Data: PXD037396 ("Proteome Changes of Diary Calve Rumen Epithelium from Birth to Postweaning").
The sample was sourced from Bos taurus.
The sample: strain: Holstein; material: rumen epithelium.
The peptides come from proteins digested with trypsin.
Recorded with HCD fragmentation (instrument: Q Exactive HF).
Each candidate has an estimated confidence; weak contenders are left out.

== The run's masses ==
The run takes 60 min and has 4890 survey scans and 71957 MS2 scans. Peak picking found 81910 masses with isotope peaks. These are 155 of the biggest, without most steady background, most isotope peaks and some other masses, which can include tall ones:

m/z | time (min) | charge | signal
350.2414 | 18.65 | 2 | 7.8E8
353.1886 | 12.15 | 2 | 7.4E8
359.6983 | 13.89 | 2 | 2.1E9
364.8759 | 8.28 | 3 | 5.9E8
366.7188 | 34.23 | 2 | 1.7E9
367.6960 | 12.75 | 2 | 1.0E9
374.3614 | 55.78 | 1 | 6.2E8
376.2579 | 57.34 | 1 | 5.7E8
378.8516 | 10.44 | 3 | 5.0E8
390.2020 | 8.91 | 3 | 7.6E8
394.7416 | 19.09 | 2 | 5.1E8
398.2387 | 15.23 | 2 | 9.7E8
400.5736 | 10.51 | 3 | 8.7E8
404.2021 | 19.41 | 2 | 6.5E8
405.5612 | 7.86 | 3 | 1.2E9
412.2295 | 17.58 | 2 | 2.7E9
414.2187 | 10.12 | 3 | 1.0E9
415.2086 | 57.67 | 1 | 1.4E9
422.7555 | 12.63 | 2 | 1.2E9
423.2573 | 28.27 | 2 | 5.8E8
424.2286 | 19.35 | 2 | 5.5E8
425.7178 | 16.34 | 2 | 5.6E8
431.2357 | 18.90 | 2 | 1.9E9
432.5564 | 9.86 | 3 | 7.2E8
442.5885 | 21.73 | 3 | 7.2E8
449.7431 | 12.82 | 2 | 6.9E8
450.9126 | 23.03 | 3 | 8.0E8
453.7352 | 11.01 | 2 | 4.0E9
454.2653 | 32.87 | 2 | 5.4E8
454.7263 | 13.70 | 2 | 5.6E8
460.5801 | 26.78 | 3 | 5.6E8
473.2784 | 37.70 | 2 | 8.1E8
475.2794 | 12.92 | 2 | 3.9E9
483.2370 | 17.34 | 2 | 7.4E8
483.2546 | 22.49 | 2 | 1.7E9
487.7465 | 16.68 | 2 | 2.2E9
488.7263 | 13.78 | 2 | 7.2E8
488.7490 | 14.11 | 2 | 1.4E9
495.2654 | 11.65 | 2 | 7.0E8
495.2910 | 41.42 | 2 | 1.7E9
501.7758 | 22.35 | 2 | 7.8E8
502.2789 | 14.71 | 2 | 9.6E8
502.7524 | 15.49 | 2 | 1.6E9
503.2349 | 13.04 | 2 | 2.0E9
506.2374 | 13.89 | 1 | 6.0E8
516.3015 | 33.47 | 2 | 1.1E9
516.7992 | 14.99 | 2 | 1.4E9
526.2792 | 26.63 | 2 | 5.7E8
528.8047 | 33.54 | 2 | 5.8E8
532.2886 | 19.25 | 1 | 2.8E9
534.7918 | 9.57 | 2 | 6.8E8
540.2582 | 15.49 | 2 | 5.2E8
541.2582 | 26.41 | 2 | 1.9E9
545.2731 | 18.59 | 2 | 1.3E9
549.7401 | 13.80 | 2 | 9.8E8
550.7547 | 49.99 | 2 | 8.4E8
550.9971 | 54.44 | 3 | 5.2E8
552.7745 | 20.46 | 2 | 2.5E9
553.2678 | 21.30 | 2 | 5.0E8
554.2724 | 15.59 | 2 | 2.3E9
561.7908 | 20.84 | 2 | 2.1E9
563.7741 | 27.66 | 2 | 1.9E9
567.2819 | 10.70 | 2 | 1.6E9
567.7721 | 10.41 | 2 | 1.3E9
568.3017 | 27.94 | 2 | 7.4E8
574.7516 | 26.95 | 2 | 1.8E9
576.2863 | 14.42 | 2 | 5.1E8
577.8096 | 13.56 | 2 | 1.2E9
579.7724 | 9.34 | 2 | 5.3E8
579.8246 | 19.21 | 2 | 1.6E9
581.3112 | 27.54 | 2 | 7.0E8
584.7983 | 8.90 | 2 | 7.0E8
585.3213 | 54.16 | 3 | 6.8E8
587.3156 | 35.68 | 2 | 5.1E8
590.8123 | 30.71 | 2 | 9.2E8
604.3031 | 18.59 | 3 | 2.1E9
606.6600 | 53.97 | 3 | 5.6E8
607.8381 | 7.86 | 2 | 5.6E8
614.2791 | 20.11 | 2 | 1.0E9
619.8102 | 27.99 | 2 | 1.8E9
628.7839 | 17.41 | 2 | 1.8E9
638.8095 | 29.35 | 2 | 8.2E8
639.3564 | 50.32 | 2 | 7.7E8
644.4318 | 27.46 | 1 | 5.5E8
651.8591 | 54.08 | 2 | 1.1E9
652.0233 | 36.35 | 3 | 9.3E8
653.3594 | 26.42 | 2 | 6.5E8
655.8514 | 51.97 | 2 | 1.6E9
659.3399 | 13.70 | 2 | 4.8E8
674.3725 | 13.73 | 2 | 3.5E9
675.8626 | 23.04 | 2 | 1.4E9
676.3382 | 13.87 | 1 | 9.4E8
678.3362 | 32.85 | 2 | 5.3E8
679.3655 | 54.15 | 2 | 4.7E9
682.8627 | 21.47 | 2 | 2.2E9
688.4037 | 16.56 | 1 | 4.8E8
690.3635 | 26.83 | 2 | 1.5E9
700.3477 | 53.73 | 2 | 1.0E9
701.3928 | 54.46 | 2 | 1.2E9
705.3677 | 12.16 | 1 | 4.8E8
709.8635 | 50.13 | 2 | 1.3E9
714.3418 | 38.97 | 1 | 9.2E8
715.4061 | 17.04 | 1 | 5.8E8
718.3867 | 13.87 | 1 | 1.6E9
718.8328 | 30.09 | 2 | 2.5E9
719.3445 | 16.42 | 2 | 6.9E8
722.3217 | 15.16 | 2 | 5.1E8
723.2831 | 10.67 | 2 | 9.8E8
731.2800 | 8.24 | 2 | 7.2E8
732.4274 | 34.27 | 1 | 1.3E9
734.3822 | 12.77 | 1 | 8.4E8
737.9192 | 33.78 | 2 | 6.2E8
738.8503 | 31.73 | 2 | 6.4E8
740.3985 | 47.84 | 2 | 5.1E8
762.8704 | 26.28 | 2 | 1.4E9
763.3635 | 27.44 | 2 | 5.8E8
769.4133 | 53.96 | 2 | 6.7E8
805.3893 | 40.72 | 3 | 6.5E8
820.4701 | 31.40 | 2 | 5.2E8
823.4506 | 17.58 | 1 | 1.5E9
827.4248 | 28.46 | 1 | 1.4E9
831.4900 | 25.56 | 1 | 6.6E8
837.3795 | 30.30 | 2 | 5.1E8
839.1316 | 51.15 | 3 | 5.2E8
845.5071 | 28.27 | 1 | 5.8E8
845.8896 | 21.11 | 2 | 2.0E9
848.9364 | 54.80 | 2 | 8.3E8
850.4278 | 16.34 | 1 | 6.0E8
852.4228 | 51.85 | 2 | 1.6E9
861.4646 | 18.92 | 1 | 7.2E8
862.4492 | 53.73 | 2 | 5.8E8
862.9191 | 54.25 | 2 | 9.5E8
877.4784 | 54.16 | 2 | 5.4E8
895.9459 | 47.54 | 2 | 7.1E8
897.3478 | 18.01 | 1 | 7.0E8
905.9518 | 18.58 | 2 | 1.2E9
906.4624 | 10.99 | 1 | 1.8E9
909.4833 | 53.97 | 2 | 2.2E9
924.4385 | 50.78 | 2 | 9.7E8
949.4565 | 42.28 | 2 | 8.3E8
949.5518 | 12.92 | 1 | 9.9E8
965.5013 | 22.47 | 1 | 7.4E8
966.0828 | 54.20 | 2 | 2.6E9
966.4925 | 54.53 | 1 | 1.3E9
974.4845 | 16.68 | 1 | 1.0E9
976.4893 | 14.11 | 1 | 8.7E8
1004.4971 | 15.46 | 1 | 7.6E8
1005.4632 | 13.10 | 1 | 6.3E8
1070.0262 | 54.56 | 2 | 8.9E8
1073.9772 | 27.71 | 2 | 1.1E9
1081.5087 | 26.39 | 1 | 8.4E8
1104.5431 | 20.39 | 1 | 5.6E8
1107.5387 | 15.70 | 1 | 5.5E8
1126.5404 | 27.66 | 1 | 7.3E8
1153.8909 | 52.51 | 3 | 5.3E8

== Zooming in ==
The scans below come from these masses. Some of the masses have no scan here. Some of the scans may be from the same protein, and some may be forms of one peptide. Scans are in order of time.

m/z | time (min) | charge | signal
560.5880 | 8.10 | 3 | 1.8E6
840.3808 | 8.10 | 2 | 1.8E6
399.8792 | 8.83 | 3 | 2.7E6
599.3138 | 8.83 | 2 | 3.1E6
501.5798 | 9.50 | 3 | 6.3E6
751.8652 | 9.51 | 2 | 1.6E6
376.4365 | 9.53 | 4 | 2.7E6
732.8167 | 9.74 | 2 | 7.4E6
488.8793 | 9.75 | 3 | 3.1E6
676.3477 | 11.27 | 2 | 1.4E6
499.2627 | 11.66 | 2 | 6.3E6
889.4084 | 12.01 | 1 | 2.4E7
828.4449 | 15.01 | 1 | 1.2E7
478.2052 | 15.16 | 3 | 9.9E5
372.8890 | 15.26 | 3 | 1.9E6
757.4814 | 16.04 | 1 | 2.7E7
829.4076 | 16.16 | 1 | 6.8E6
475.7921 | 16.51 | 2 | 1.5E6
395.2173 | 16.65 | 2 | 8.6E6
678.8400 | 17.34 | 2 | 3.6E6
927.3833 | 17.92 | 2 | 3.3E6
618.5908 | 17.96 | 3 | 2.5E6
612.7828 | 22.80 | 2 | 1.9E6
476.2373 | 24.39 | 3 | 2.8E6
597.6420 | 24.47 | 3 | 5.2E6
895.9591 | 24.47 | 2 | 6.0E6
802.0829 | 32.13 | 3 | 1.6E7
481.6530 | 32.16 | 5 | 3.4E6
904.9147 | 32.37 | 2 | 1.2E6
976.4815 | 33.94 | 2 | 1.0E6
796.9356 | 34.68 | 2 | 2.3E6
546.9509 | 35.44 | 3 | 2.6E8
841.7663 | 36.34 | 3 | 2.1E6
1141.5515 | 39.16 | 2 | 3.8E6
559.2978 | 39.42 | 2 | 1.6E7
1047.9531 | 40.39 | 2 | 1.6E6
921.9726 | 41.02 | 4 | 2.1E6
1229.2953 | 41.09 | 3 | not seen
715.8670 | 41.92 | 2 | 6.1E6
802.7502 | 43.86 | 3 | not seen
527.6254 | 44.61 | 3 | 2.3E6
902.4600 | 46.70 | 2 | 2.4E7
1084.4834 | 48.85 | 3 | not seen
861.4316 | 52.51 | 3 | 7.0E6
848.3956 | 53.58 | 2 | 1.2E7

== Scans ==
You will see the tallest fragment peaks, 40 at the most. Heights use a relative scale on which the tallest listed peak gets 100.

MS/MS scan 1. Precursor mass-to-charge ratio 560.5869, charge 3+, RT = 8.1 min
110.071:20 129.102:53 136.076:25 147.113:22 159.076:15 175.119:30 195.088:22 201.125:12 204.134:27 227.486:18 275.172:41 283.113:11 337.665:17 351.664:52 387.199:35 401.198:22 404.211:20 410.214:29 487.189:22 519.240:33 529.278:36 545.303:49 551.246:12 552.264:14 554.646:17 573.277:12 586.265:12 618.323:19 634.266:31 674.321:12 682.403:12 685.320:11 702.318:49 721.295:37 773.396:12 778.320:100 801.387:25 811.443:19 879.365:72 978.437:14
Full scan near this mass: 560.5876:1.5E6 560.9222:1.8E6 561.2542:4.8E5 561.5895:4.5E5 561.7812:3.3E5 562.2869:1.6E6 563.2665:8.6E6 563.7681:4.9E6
ID: SKGHYEVTGSDDEAGK
Probability correct: 99%
Lower-ranked matches: n/a
Interpreted peaks: y8 (778.320); y9 (879.365); y1-18 (129.102); b6^2 (351.664); b6 (702.318); y3 (275.172); y7 (721.295); y5 (519.240); y6 (634.266); b4 (410.214); y2 (204.134); imm(Y) (136.076); b7 (801.387); internal GH (195.088); b7^2 (401.198); y1 (147.113); imm(H) (110.071); y4 (404.211); internal TG (159.076); y10 (978.437); b5 (573.277); a7 (773.396); a6 (674.321)

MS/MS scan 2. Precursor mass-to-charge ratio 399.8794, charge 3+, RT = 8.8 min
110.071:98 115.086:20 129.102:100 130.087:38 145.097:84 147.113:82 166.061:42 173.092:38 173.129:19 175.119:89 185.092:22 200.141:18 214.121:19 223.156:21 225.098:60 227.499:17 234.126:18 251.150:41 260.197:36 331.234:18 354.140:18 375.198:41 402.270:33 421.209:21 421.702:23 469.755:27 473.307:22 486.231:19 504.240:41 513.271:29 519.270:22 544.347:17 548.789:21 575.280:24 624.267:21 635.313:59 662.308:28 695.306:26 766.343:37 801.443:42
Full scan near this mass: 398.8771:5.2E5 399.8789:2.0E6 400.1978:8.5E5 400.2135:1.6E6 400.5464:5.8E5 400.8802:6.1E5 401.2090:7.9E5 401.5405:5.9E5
ID: TASHEQAAAALK
Probability correct: 99%
Lower-ranked matches: n/a
Interpreted peaks: y1-18 (129.102); imm(H) (110.071); a2 (145.097); y1 (147.113); internal SH (225.098); y8 (801.443); y1-17 (130.087); b2 (173.092); y2 (260.197); y4 (402.270); y10^2 (513.271); y9^2 (469.755); y5 (473.307); y11^2 (548.789); y3 (331.234); internal SHE (354.140); y6 (544.347)

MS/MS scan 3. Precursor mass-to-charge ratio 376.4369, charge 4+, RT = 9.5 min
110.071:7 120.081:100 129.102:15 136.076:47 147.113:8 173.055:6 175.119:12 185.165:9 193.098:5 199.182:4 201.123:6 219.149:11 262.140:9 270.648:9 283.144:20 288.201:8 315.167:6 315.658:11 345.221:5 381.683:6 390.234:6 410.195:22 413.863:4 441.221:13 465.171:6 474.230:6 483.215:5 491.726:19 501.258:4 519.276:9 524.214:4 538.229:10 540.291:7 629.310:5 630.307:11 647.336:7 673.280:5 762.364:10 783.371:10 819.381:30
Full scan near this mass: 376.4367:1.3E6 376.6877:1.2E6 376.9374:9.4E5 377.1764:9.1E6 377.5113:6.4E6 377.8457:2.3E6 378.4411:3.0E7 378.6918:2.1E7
ID: FVEDTKNEVHER
Probability correct: 90%
Lower-ranked matches: n/a
Interpreted peaks: imm(F) (120.081); y3 (441.221); y1 (175.119); a2 (219.149); y6 (783.371); y4^2 (270.648); y4 (540.291); imm(H) (110.071)

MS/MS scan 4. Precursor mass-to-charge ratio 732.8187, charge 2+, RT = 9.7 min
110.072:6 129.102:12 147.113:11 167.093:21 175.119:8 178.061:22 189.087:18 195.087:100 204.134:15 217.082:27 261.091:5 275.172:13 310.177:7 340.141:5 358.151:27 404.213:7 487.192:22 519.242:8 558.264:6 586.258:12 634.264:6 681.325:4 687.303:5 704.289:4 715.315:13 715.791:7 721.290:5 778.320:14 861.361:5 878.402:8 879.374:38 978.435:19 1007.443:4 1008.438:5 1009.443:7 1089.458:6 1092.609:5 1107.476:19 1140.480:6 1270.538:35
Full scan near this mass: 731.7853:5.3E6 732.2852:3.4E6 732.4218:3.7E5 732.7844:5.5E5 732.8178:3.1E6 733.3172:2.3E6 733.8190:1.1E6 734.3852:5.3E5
Relative to scan 1, the neutral mass is about 215.12 Da lighter. Recurring here: that scan's y3, y4, y5, y6, y7, y8, y9 and y10. Shifted by that mass: scan 1's b6 to 487.192 (b4 here), b7 to 586.258 (b5 here).
ID: GHYEVTGSDDEAGK
Probability correct: 99%
Lower-ranked matches: n/a
Interpreted peaks: b2 (195.087); y9 (879.374); y12 (1270.538); b3 (358.151); b4 (487.192); a2 (167.093); y11 (1107.476); y10 (978.435); y2 (204.134); y8 (778.320); y3 (275.172); y1-18 (129.102); b5 (586.258); y1 (147.113); y5 (519.242); y4 (404.213); imm(H) (110.072); y6 (634.264); a5 (558.264); y11-18 (1089.458); b6 (687.303); y7 (721.290); b3-18 (340.141); y9-18 (861.361)

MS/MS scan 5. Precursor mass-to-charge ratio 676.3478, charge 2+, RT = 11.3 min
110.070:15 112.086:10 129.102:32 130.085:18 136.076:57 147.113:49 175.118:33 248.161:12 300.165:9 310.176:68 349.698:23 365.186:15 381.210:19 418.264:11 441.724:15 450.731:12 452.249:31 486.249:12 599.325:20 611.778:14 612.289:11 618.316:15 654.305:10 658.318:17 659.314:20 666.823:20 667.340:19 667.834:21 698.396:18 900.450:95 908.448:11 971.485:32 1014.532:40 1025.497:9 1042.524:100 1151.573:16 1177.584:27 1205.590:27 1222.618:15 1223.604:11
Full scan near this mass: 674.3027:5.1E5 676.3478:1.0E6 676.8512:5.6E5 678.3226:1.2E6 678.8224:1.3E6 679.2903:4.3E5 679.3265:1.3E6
ID: RNTQVVSDAAYK
Probability correct: 99%
Lower-ranked matches: n/a
Interpreted peaks: b10 (1042.524); b8 (900.450); y2 (310.176); imm(Y) (136.076); y1 (147.113); a10 (1014.532); y1-18 (129.102); b9 (971.485); y4 (452.249); y11-18 (1177.584); b11 (1205.590); b6^2 (349.698); parent-17^2 (667.834); b5 (599.325); parent-18^2 (667.340); y3 (381.210); y1-17 (130.085); b6 (698.396); b8-18^2 (441.724); b8^2 (450.731); b9^2 (486.249); imm(R-17) (112.086); y6 (654.305); b10-17 (1025.497)

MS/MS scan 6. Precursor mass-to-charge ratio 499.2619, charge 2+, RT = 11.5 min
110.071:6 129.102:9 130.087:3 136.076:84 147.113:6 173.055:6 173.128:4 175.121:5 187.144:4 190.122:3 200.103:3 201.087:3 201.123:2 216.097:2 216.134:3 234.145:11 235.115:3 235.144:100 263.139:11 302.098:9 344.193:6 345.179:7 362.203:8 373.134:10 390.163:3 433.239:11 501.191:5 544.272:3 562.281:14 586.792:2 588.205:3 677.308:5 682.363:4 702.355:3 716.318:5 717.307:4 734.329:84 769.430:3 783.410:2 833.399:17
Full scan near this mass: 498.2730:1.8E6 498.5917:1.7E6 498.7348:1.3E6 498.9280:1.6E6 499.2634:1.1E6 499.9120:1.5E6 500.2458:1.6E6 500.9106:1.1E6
ID: AAGHQLC[Carbamidomethyl]LK
Probability correct: 50%
Lower-ranked matches: ISSFLDTSK (10%)
More than one peptide fits the precursor and some of the fragments.
Interpreted peaks, assuming the first: b8-18 (833.399); y1-18 (129.102); imm(H) (110.071); y1 (147.113); y1-17 (130.087); b3 (200.103)

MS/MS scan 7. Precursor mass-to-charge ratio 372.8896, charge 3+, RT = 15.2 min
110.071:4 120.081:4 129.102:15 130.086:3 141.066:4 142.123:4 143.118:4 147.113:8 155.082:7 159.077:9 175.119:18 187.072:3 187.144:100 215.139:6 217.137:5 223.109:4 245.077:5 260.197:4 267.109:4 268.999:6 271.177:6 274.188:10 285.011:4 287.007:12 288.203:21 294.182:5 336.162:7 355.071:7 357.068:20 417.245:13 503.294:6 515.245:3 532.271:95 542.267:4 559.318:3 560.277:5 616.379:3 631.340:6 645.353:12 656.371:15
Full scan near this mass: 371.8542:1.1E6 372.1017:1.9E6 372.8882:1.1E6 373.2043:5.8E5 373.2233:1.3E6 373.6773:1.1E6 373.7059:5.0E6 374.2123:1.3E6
ID: KGFKPGLDVR
Probability correct: 90%
Lower-ranked matches: n/a
Interpreted peaks: y1 (175.119); y6 (656.371); y2 (274.188); imm(F) (120.081); y5 (559.318)

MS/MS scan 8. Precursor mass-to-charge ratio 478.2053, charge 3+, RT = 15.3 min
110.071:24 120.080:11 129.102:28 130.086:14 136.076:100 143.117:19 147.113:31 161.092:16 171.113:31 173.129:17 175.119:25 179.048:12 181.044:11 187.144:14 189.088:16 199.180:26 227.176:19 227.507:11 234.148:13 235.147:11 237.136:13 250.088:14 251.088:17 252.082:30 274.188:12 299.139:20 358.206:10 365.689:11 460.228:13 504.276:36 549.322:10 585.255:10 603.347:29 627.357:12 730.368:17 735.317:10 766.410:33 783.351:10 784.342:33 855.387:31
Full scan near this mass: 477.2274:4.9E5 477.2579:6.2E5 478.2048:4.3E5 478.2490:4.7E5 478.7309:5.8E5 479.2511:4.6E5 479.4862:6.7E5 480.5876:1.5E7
ID: YYFSHDTDEQK
Probability correct: 60%
Lower-ranked matches: n/a
Interpreted peaks: imm(Y) (136.076); y1 (147.113); y1-18 (129.102); imm(H) (110.071); a2 (299.139); y1-17 (130.086); imm(F) (120.080); y6 (735.317)

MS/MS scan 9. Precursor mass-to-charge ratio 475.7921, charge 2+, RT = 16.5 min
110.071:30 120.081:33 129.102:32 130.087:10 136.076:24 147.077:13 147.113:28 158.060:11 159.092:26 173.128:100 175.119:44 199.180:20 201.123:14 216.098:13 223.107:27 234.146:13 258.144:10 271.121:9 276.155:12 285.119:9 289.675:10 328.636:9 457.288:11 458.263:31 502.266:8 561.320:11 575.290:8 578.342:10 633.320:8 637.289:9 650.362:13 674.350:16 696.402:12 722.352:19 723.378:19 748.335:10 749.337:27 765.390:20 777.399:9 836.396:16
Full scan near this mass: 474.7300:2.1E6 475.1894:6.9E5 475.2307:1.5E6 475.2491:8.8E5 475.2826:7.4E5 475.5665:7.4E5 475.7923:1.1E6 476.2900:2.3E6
ID: KAAAVHLLQ
Probability correct: 90%
Lower-ranked matches: n/a
Interpreted peaks: imm(H) (110.071); y1 (147.077); b6-17 (561.320); b6^2 (289.675); b6 (578.342)

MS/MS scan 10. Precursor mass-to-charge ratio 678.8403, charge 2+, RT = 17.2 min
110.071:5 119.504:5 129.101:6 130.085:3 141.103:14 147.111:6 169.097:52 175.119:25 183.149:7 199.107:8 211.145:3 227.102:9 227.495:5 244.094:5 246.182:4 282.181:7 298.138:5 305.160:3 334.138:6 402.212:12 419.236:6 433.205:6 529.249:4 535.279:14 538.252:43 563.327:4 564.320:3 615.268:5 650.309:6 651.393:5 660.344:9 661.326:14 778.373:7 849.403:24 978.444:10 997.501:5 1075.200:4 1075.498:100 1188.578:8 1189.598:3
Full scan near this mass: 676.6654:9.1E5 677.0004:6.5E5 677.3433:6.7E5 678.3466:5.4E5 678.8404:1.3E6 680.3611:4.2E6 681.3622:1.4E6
ID: APIPEAQDSVSSR
Probability correct: 99%
Lower-ranked matches: n/a
Interpreted peaks: y10 (1075.498); b2 (169.097); y10^2 (538.252); y1 (175.119); y8 (849.403); a2 (141.103); y5 (535.279); y9 (978.444); internal PE (227.102); y11 (1188.578); internal PE-28 (199.107); internal PI-28 (183.149); y7 (778.373); b3 (282.181); y6 (650.309); internal QD (244.094); internal PEA (298.138); y10-18^2 (529.249); internal PI (211.145)

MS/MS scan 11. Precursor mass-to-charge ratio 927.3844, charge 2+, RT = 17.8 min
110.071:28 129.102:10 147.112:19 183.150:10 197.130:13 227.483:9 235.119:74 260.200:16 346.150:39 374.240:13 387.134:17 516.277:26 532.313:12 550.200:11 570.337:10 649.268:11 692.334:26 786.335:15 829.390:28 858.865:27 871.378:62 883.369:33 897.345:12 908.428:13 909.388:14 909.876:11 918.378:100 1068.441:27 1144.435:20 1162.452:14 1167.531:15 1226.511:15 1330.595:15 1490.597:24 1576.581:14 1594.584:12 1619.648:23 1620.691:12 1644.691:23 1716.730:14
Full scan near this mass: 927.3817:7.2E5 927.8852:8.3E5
ID: HPEC[Carbamidomethyl]YVC[Carbamidomethyl]TDC[Carbamidomethyl]GTNLK
Probability correct: 99%
Lower-ranked matches: n/a
Interpreted peaks: parent-18^2 (918.378); b2 (235.119); b3-18 (346.150); imm(H) (110.071); y14^2 (858.865); y9 (1068.441); y6 (692.334); y12 (1490.597); y13 (1619.648); b9-18 (1144.435); y1 (147.112); internal PEC[Carbamidomethyl] (387.134); y2 (260.200); y10 (1167.531); b6 (786.335); y11 (1330.595); b13-18 (1576.581); y14 (1716.730); b9 (1162.452); y3 (374.240); y8 (908.428); b13 (1594.584); y5 (532.313); internal PEC[Carbamidomethyl]YV (649.268); internal PEC[Carbamidomethyl]Y (550.200); y1-18 (129.102)

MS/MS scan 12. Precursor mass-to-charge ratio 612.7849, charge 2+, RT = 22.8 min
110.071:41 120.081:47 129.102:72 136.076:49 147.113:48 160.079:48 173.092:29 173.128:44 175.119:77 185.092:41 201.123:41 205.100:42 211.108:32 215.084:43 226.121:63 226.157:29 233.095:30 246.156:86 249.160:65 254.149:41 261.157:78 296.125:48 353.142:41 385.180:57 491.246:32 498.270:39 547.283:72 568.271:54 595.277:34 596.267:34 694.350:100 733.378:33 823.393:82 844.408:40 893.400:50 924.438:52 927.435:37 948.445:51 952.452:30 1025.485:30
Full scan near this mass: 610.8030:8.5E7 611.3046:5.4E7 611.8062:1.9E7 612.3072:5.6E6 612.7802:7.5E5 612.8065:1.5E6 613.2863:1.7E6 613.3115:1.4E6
ID: MTVC[Carbamidomethyl]LETENK
Probability correct: 99%
Lower-ranked matches: n/a
Interpreted peaks: y2 (261.157); y1-18 (129.102); y7 (893.400); y1 (147.113); b2-18 (215.084); a2 (205.100); y6 (733.378); y4 (491.246); b2 (233.095)
Looks chimeric with: EATTEFSVDAR (2+, m/z 613.29): y1 (175.119); y2 (246.156); y5 (547.283); y6 (694.350); y7 (823.393); y8 (924.438); y9 (1025.485)

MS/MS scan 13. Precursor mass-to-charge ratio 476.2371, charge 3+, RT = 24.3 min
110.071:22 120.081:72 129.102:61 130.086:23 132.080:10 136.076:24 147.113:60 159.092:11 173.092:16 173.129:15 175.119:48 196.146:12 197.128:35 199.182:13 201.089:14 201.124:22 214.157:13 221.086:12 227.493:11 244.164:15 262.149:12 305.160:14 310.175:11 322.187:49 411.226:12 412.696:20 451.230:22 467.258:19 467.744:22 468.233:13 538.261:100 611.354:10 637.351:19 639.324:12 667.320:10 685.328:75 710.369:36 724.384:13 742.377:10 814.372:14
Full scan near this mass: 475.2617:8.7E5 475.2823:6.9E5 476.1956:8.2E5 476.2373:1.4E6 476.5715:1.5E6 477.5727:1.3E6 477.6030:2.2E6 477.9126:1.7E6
ID: LKENQEFSEFR
Probability correct: 98%
Lower-ranked matches: n/a
Interpreted peaks: y4 (538.261); y5 (685.328); imm(F) (120.081); y2 (322.187); y1 (175.119); y3 (451.230); b4-18 (467.258); y6 (814.372); y2-17 (305.160); y5-18 (667.320); b6 (742.377)

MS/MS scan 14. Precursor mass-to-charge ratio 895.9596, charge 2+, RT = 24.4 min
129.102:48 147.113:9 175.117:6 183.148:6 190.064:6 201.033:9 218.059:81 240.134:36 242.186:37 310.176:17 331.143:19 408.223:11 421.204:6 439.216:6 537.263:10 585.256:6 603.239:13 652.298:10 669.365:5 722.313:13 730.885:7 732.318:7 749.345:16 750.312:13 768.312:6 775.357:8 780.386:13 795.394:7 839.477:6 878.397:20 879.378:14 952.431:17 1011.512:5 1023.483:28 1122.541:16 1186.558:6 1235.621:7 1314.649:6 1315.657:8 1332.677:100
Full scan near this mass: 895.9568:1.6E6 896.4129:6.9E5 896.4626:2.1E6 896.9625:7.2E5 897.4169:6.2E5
ID: GC[Carbamidomethyl]LKPIVAGDQNVEYK
Probability correct: 99%
Lower-ranked matches: n/a
Interpreted peaks: y12 (1332.677); b2 (218.059); y1-18 (129.102); internal LK (242.186); y9 (1023.483); y7-17 (878.397); b3 (331.143); y2 (310.176); y8 (952.431); y10 (1122.541); y6 (780.386); y1 (147.113); y12-17 (1315.657); y13^2 (730.885); y11 (1235.621); y12-18 (1314.649); y3-18 (421.204); a2 (190.064); y3 (439.216); b8 (839.477); b6 (669.365); b10 (1011.512)

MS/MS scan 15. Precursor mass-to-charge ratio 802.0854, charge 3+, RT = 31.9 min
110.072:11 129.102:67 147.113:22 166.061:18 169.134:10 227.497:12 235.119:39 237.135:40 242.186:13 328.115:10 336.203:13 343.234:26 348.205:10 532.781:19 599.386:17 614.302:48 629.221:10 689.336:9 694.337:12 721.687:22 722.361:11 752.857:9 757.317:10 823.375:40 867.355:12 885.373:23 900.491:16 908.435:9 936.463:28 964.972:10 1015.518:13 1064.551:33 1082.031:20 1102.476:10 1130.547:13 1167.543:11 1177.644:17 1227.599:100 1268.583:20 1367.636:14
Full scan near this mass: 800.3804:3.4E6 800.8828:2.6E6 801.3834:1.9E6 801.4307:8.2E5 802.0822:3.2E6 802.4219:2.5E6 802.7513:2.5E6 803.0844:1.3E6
ID: IKPHLMSQELPDDWDKQPVK
Probability correct: 99%
Lower-ranked matches: n/a
Interpreted peaks: y10 (1227.599); y1-18 (129.102); y10^2 (614.302); internal PH (235.119); b9 (1064.551); y3 (343.234); y1 (147.113); y18^3 (721.687); y18^2 (1082.031); b9^2 (532.781); b10 (1177.644); y5 (599.386); y7 (900.491); y8 (1015.518); y9 (1130.547); b2 (242.186); internal PHLMSQ (694.337); imm(H) (110.072); internal PDD (328.115); y16^2 (964.972); internal PHL (348.205); internal PDDWDK (757.317); internal PDDWD (629.221); y17^3 (689.336); y15^2 (908.435)

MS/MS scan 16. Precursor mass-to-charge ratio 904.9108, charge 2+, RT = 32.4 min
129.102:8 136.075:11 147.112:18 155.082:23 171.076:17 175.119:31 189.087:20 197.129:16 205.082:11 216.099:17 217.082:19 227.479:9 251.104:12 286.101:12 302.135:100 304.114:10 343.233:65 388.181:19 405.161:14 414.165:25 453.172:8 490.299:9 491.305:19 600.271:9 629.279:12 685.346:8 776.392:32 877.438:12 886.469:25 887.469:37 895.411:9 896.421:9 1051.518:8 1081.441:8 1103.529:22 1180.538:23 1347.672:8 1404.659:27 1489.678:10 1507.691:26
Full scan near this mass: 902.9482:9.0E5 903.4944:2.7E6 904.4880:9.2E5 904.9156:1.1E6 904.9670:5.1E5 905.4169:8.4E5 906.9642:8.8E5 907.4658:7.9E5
ID: STDTPLLDAHEPTEPGE
Probability correct: 99%
Lower-ranked matches: n/a
Interpreted peaks: y3 (302.135); y13 (1404.659); b14 (1507.691); b11 (1180.538); b2 (189.087); b2-18 (171.076); b4 (405.161); y6 (629.279); b3-18 (286.101); y2 (205.082); b14-18 (1489.678); b3 (304.114); b10 (1051.518); y10 (1081.441); internal DAHE (453.172)

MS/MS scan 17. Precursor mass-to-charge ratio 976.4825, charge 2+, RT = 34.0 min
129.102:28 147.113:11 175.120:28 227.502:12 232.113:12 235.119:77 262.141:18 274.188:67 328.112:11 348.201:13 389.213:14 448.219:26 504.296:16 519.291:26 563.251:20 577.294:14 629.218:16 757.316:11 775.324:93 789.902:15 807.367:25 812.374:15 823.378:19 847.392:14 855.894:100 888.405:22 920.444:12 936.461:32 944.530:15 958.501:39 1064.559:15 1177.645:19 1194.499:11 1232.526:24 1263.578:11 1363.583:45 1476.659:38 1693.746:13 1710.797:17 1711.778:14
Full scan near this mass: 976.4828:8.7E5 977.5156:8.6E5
Compared with scan 15, the neutral mass is about 452.28 Da lighter. The peaks in common include scan 15's b9, b10 and y1. Moved by the same mass, divided by the ion's charge: scan 15's y10 to 775.324 (y6 here), y18^2 to 855.894 (y14^2 here).
ID: IKPHLMSQELPDDWDK
Probability correct: 99%
Lower-ranked matches: n/a
Interpreted peaks: y14^2 (855.894); y6 (775.324); internal PH (235.119); y11 (1363.583); y12 (1476.659); y1-18 (129.102); y3 (448.219); y13^2 (807.367); y10 (1232.526); y7 (888.405); y4 (563.251); b10 (1177.645); y2 (262.141); y14 (1710.797); internal PDDWD (629.218); b9 (1064.559); y14-17^2 (847.392); internal PHL (348.201); y14-17 (1693.746); internal PDD (328.112); y6-18 (757.316); y1 (147.113)

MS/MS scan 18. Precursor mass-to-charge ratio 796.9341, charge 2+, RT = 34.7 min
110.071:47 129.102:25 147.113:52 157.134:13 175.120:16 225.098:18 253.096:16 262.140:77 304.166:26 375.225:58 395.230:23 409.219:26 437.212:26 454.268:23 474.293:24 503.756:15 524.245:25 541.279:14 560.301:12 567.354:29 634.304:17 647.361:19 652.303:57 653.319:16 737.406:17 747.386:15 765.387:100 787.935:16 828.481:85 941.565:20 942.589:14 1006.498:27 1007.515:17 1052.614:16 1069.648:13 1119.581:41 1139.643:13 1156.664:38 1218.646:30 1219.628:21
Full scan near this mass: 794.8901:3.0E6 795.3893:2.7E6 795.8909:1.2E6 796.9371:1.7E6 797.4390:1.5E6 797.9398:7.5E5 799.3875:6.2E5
ID: ALDHSQLPSGLVIDK
Probability correct: 99%
Lower-ranked matches: n/a
Interpreted peaks: b7 (765.387); y8 (828.481); y2 (262.140); y3 (375.225); b6 (652.303); y1 (147.113); imm(H) (110.071); b11 (1119.581); y11 (1156.664); b12 (1218.646); internal PSGLVI (567.354); b10 (1006.498); b4 (437.212); a4 (409.219); b5 (524.245); y1-18 (129.102); y4 (474.293); internal PSGLV (454.268); y9 (941.565); y12^2 (647.361); internal HS (225.098); b6-18 (634.304); parent-18^2 (787.935); y10-17 (1052.614); b10^2 (503.756); b7-18 (747.386); y11-17 (1139.643); a2 (157.134); b11^2 (560.301)

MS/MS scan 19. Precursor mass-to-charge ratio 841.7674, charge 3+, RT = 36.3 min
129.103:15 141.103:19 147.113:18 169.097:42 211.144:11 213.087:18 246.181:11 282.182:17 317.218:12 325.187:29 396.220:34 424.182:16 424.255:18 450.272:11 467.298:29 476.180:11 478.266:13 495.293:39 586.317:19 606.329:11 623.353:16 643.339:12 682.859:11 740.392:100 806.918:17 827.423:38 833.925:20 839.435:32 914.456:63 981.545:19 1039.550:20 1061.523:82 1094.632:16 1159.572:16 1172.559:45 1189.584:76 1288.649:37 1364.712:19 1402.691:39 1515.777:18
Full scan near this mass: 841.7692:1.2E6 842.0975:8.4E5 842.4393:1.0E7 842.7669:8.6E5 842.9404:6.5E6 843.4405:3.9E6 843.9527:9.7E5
ID: IKGGMDVSGGVSAPDISLGEGHVNVK
Probability correct: 60%
Lower-ranked matches: n/a
Interpreted peaks: y8 (839.435); b18-18^2 (833.925); y10 (1039.550); b3-18^2 (141.103); y13 (1364.712); y1 (147.113); b3-17 (282.182); b13 (1159.572); y1-18 (129.103); y2 (246.181); y13^2 (682.859)
Looks chimeric with: APLNVQFSSPGPGDAVK (2+, m/z 842.44): b2 (169.097); y3 (317.218); b4 (396.220); b5 (495.293); y6 (586.317); b6 (623.353); y7 (643.339); y8 (740.392); y9 (827.423); y10 (914.456); y11 (1061.523); y12 (1189.584); y13 (1288.649); y14 (1402.691); y15 (1515.777)

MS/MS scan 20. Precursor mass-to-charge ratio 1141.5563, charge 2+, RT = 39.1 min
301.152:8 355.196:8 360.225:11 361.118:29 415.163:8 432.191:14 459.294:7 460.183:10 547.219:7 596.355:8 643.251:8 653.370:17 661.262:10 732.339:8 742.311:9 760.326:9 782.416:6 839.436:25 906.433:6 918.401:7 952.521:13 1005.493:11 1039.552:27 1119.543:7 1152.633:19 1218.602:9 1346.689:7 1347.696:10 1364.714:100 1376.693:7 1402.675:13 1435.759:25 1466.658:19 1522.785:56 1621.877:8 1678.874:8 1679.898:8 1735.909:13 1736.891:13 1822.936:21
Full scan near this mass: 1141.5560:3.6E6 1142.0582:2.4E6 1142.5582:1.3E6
ID: GGMDVSGGVSAPDISLGEGHVNVK
Probability correct: 99%
Lower-ranked matches: n/a
Interpreted peaks: y13 (1364.714); y15 (1522.785); b4 (361.118); y10 (1039.552); y14 (1435.759); y8 (839.436); y19 (1822.936); y11 (1152.633); y6 (653.370); a5 (432.191); y9 (952.521); y18 (1735.909); y3 (360.225); b8 (661.262); b5 (460.183); y13-17 (1347.696); b9-18 (742.311); b9 (760.326); y17 (1678.874); internal VSGG (301.152); internal VSAP (355.196); y16 (1621.877); a9 (732.339); b8-18 (643.251); y5 (596.355); y13-18 (1346.689); y4 (459.294); b6 (547.219); b11 (918.401); y7 (782.416)

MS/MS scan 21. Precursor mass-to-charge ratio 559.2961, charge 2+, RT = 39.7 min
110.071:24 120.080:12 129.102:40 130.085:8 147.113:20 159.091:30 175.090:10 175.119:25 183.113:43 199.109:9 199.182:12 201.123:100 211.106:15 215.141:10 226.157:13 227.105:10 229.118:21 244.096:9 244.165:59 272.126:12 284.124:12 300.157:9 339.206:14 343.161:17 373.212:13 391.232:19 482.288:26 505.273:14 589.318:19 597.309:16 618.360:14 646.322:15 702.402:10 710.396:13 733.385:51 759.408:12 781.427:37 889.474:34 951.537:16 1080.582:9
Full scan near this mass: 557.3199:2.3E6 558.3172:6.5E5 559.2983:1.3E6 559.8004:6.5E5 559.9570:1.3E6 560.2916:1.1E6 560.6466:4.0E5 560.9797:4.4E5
ID: EVGVDINFPK
Probability correct: 99%
Lower-ranked matches: n/a
Interpreted peaks: a2 (201.123); y2 (244.165); y6 (733.385); y1-18 (129.102); y8 (889.474); b2 (229.118); y1 (147.113); y3 (391.232); internal DIN (343.161); b2-18 (211.106); y4 (505.273); y5 (618.360); internal GVD (272.126); imm(F) (120.080); y1-17 (130.085)
Looks chimeric with: QDLGSPEGIALDHLGR (3+, m/z 559.96): y1 (175.119); y5 (597.309); y6 (710.396); y7 (781.427); y9 (951.537); y10 (1080.582)

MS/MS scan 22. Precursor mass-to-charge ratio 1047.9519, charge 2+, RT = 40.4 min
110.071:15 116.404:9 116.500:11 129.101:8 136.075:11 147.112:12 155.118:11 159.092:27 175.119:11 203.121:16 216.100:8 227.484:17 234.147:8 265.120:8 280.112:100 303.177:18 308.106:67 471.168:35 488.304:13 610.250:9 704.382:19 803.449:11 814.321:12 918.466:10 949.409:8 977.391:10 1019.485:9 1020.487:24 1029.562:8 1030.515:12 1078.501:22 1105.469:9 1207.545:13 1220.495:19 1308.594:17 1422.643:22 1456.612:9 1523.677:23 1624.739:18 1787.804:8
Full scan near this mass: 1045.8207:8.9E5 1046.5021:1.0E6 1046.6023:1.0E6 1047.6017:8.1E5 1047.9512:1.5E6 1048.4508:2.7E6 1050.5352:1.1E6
ID: C[Carbamidomethyl]FYTTNTEC[Carbamidomethyl]DVTDEIVK
Probability correct: 99%
Lower-ranked matches: n/a
Interpreted peaks: a2 (280.112); b2 (308.106); b3 (471.168); y13 (1523.677); y12 (1422.643); y9 (1078.501); y6 (704.382); y14 (1624.739); y11 (1308.594); y10 (1207.545); y4 (488.304); y1 (147.112); y7 (803.449); imm(Y) (136.075); y8 (918.466); y1-18 (129.101); y15 (1787.804)

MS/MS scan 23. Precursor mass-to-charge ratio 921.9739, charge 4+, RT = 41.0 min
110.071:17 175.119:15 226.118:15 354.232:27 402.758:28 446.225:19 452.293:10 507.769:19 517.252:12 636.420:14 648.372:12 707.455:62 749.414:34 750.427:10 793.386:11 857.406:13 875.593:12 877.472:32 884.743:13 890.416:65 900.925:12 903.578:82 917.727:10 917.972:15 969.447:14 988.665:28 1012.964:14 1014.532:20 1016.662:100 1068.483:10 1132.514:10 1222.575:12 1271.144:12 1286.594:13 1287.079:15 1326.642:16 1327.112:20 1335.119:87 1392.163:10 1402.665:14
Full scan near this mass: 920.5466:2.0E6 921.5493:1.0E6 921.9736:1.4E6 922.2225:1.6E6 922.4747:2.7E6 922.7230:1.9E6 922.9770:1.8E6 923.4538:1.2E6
ID: RPGIIVAPVLPGAYQQSHSQGYGYMHQTSLSSVR
Probability correct: 99%
Lower-ranked matches: n/a
Interpreted peaks: b10 (1016.662); y24^2 (1335.119); b9 (903.578); y24^3 (890.416); b7 (707.455); y7 (749.414); y8 (877.472); a10 (988.665); b8^2 (402.758); b7^2 (354.232); y9 (1014.532); y9^2 (507.769); imm(H) (110.071); parent-17^4 isotope (917.972); y1 (175.119); internal PGA (226.118); y18^2 (1012.964); y17^2 (969.447); b6 (636.420); y23^2 (1286.594); y15^2 (857.406); y16^2 (900.925); y21^2 (1222.575); y6 (648.372); y14^2 (793.386); y20-17^2 (1132.514); b9^2 (452.293); y19-17^2 (1068.483); parent-17^4 (917.727)

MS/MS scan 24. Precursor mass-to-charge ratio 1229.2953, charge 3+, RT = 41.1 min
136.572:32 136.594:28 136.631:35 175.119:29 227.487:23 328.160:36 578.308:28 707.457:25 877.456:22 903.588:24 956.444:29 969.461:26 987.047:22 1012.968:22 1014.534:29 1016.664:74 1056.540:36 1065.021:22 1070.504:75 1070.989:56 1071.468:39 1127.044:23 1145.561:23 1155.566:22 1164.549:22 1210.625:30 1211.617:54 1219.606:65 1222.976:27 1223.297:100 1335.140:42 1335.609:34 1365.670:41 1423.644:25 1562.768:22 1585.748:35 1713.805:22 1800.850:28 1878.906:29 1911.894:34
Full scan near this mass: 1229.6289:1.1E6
ID: RPGIIVAPVLPGAYQQSHSQGYGYMHQTSLSSVR with an M+1 precursor
Probability correct: 30%
Lower-ranked matches: RPGIIVAPVLPGAYQQ[Deamidated]SHSQGYGYMHQTSLSSVR (30%); RPGIIVAPVLPGAYQ[Deamidated]QSHSQGYGYMHQTSLSSVR (25%)
The extra dalton could be deamidation or an isotope peak.
Interpreted peaks, assuming the first: parent-17^3 (1223.297); b10 (1016.664); y12 (1365.670); y14 (1585.748); y1 (175.119); y9 (1014.534); y16 (1800.850); y17^2 (969.461); b7 (707.457); b9 (903.588); b29^2 (1562.768); y18^2 (1012.968); y15 (1713.805)

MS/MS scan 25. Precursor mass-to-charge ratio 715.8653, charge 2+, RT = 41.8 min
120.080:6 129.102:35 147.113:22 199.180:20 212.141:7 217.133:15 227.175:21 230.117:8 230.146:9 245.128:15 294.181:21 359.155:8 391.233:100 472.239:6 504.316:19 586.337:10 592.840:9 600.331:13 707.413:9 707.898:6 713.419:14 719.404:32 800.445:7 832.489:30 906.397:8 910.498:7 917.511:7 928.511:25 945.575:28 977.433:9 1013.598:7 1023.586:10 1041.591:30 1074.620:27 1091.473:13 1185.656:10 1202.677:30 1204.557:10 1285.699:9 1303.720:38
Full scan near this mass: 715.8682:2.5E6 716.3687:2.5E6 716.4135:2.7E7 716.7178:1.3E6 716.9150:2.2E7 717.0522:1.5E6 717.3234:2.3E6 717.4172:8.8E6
ID: ILLNAC[Carbamidomethyl]C[Carbamidomethyl]PGWVK
Probability correct: 99%
Lower-ranked matches: n/a
Interpreted peaks: y1-18 (129.102); y1 (147.113); b2 (227.175); a2 (199.180); y9 (1091.473); y5 (586.337); y10 (1204.557); y8 (977.433); y7 (906.397)

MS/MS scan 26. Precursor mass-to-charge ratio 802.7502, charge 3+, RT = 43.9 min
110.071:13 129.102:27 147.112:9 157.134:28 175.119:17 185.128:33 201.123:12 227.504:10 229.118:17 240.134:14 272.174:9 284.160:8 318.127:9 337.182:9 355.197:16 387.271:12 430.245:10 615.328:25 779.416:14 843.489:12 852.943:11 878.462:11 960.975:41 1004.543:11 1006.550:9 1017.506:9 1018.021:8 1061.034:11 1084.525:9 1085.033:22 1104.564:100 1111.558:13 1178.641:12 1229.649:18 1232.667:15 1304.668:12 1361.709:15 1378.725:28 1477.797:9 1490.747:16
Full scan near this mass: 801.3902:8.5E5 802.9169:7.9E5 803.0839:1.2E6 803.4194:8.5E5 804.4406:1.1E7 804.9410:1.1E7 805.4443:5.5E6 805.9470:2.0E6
ID: LATSISETLEEKPEVNYDIVR
Probability correct: 99%
Lower-ranked matches: n/a
Interpreted peaks: y9 (1104.564); y16^2 (960.975); b2 (185.128); a2 (157.134); y1 (175.119); internal EV (229.118); y12 (1490.747); b4-18 (355.197); y10 (1232.667); y11 (1361.709); y6 (779.416); y19^2 (1111.558); y3 (387.271); internal SI (201.123); y14^2 (852.943); y18^2 (1061.034); y7 (878.462); y17^2 (1017.506); internal SET (318.127)

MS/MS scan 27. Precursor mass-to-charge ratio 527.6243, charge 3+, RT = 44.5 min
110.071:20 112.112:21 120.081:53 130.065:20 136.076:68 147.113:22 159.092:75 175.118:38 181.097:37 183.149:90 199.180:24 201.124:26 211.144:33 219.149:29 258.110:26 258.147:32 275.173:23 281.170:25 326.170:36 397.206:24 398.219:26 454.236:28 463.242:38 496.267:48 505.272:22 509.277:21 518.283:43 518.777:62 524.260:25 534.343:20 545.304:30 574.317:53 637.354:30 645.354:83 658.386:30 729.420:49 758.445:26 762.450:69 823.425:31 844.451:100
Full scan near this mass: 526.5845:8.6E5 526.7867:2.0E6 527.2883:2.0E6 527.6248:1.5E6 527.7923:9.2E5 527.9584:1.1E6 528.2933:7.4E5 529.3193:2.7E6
ID: ILHC[Carbamidomethyl]LWLAGEIQK
Probability correct: 99%
Lower-ranked matches: n/a
Interpreted peaks: y6 (645.354); imm(W) (159.092); y5 (574.317); a4 (496.267); y2-17 (258.147); b6 (823.425); b5 (637.354); y7 (758.445); internal AGE (258.110); b4 (524.260); a2 (199.180); y2 (275.173); y1 (147.113); imm(H) (110.071)

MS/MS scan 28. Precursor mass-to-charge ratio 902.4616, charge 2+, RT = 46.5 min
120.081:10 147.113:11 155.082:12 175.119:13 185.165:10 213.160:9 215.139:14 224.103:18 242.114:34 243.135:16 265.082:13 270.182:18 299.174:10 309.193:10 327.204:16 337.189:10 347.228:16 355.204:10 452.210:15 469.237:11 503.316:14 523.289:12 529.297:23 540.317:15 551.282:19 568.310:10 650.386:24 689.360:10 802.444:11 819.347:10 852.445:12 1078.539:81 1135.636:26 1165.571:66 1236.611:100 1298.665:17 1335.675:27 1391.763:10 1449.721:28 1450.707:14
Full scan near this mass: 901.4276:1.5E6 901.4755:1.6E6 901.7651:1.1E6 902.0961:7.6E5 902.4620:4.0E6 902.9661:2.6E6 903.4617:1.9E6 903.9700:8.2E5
ID: GPSLNVASPESDFGVSLK
Probability correct: 99%
Lower-ranked matches: n/a
Interpreted peaks: y12 (1236.611); y10 (1078.539); y11 (1165.571); b3 (242.114); y14 (1449.721); y13 (1335.675); y6 (650.386); b6-17 (551.282); b3-18 (224.103); y3 (347.228); internal LNV (327.204); a6 (540.317); b5-17 (452.210); y5 (503.316); b2 (155.082); y8 (852.445); b5 (469.237); y1 (147.113); b6 (568.310); b4-18 (337.189); imm(F) (120.081)

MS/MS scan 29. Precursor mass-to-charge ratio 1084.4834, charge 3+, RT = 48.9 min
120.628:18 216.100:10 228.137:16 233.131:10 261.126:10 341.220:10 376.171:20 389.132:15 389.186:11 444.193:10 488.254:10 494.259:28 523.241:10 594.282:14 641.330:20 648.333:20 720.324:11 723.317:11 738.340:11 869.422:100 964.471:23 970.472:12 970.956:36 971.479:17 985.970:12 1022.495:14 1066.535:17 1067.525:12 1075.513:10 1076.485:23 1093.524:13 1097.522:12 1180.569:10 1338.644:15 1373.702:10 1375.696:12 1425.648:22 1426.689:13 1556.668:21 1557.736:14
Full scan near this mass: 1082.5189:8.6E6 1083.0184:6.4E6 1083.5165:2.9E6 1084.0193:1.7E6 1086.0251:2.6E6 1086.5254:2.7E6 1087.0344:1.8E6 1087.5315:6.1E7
ID: GSDELFSAC[Carbamidomethyl]VTNGPFIMSGTSASTAN[Deamidated]GNDSKK
Probability correct: 55%
Lower-ranked matches: n/a
Interpreted peaks: y11-17 (1076.485); y15 (1425.648); y16 (1556.668); y6 (648.333); b4 (389.132); y10 (1022.495); y11 (1093.524); y20^2 (985.970); internal IMSG (389.186); y11-18 (1075.513)

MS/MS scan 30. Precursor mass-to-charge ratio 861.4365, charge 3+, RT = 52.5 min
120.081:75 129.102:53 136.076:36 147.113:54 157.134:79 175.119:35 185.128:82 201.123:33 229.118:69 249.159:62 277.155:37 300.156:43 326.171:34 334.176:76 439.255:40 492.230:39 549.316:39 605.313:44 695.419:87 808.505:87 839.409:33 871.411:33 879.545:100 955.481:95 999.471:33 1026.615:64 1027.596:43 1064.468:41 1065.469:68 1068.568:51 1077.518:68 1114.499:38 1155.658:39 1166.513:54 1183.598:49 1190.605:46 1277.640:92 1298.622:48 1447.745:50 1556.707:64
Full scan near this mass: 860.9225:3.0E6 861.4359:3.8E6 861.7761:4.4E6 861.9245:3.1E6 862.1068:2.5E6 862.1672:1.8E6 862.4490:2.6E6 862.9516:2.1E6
ID: LADVDRDGLLDDEEFALANHLIK
Probability correct: 99%
Lower-ranked matches: n/a
Interpreted peaks: y8 (879.545); b9 (955.481); y7 (808.505); y6 (695.419); b2 (185.128); a2 (157.134); imm(F) (120.081); internal LD (229.118); y9 (1026.615); b14 (1556.707); y1 (147.113); y1-18 (129.102); b10 (1068.568); b11 (1183.598); b12 (1298.622); y21-18^2 (1190.605); b3 (300.156); y10 (1155.658); internal LD-28 (201.123)

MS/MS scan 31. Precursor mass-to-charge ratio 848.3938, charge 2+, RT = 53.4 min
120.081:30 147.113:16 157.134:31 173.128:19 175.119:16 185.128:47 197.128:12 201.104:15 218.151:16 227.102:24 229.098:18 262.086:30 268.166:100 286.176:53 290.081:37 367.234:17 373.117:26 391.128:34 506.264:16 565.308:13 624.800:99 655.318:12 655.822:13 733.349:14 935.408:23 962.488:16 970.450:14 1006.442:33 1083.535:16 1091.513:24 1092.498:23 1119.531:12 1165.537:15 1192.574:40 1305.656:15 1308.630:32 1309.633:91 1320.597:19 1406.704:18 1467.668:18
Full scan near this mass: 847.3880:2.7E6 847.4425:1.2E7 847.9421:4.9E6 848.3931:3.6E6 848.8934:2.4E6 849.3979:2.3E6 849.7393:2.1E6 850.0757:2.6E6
ID: C[Carbamidomethyl]ETLTEEDLVDLMK
Probability correct: 99%
Lower-ranked matches: n/a
Interpreted peaks: y10 (1192.574); b2 (290.081); b3 (391.128); a2 (262.086); b3-18 (373.117); y12 (1406.704); y4 (506.264); y1 (147.113); y8 (962.488); y11 (1305.656)

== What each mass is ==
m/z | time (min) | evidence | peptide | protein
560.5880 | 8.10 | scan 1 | SKGHYEVTGSDDEAGK | AHNAK
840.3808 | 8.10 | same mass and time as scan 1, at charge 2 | SKGHYEVTGSDDEAGK | AHNAK
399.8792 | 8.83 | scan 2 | TASHEQAAAALK | DLG1
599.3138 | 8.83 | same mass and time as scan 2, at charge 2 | TASHEQAAAALK | DLG1
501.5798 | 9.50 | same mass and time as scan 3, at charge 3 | FVEDTKNEVHER | CBR3
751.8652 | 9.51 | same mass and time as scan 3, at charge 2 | FVEDTKNEVHER | CBR3
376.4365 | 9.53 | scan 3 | FVEDTKNEVHER | CBR3
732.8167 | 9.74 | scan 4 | GHYEVTGSDDEAGK | AHNAK
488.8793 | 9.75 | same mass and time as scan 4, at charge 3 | GHYEVTGSDDEAGK | AHNAK
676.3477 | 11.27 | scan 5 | RNTQVVSDAAYK | NEBL
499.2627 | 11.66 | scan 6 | AAGHQLC[Carbamidomethyl]LK (only a guess) | PDLIM3, if the peptide is right
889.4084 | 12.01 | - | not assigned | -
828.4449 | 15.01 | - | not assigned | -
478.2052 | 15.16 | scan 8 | YYFSHDTDEQK (uncertain) | UBA6, if the peptide is right
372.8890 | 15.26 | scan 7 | KGFKPGLDVR | PPFIBP1
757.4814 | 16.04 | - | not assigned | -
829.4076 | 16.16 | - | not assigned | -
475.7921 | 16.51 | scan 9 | KAAAVHLLQ | TTC38
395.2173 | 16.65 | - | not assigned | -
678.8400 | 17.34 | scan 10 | APIPEAQDSVSSR | STOML2
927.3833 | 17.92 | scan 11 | HPEC[Carbamidomethyl]YVC[Carbamidomethyl]TDC[Carbamidomethyl]GTNLK | PDLIM1
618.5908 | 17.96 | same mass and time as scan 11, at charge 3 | HPEC[Carbamidomethyl]YVC[Carbamidomethyl]TDC[Carbamidomethyl]GTNLK | PDLIM1
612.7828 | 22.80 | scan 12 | MTVC[Carbamidomethyl]LETENK | BLVRA
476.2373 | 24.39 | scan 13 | LKENQEFSEFR | NIPSNAP2
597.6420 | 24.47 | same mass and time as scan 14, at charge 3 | GC[Carbamidomethyl]LKPIVAGDQNVEYK | FHL1
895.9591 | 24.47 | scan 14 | GC[Carbamidomethyl]LKPIVAGDQNVEYK | FHL1
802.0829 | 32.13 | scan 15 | IKPHLMSQELPDDWDKQPVK | P4HB
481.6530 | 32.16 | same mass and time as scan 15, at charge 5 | IKPHLMSQELPDDWDKQPVK | P4HB
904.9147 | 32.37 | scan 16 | STDTPLLDAHEPTEPGE | CDCP1
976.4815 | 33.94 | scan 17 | IKPHLMSQELPDDWDK | P4HB
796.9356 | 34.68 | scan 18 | ALDHSQLPSGLVIDK | PDLIM1
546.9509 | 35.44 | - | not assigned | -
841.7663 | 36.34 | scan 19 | IKGGMDVSGGVSAPDISLGEGHVNVK (uncertain) | AHNAK, if the peptide is right
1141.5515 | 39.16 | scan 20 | GGMDVSGGVSAPDISLGEGHVNVK | AHNAK
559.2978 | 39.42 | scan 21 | EVGVDINFPK | AHNAK
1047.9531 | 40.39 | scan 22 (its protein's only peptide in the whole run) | C[Carbamidomethyl]FYTTNTEC[Carbamidomethyl]DVTDEIVK | F3 (rests on one peptide)
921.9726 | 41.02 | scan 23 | RPGIIVAPVLPGAYQQSHSQGYGYMHQTSLSSVR | NEBL
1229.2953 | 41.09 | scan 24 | RPGIIVAPVLPGAYQQSHSQGYGYMHQTSLSSVR with an M+1 precursor (uncertain) | NEBL
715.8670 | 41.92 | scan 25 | ILLNAC[Carbamidomethyl]C[Carbamidomethyl]PGWVK | CBR3
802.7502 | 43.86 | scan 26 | LATSISETLEEKPEVNYDIVR | UBA6
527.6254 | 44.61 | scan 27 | ILHC[Carbamidomethyl]LWLAGEIQK | BLVRA
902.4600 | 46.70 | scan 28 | GPSLNVASPESDFGVSLK | AHNAK
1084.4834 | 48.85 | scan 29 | GSDELFSAC[Carbamidomethyl]VTNGPFIMSGTSASTAN[Deamidated]GNDSKK (uncertain) | PTBP1, if the peptide is right
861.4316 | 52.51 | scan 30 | LADVDRDGLLDDEEFALANHLIK | EHD1
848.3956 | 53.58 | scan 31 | C[Carbamidomethyl]ETLTEEDLVDLMK | CBR3

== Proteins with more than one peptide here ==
- Scans 1, 4, 20, 21 and 28: 5 peptides of AHNAK nucleoprotein (AHNAK, A0A3Q1NE82). These scans cover residues 5295-5312, 5318-5341, 5427-5436 and 5582-5597 of its 5640 residues. Scan 19 may belong here too.
- Scans 3, 25 and 31: 3 peptides of Carbonyl reductase (NADPH) (CBR3, Q0VC97). These scans cover residues 160-173, 175-186 and 221-232 of its 277 residues.
- Scans 5, 23 and 24: 2 peptides of Nebulette (NEBL, A0ABI0P4X0). These scans cover residues 148-159 and 171-204 of its 270 residues.
- Scans 11 and 18: 2 peptides of PDZ and LIM domain protein 1 (PDLIM1, Q5E9E1). These scans cover residues 177-191 and 279-293 of its 328 residues.
- Scans 12 and 27: 2 peptides of Biliverdin reductase A (BLVRA, A0AAA9T1Q1). These scans cover residues 225-234 and 302-314 of its 320 residues.
- Scans 15 and 17: 2 peptides of Protein disulfide-isomerase (P4HB, P05307). These scans cover residues 353-372 of its 510 residues.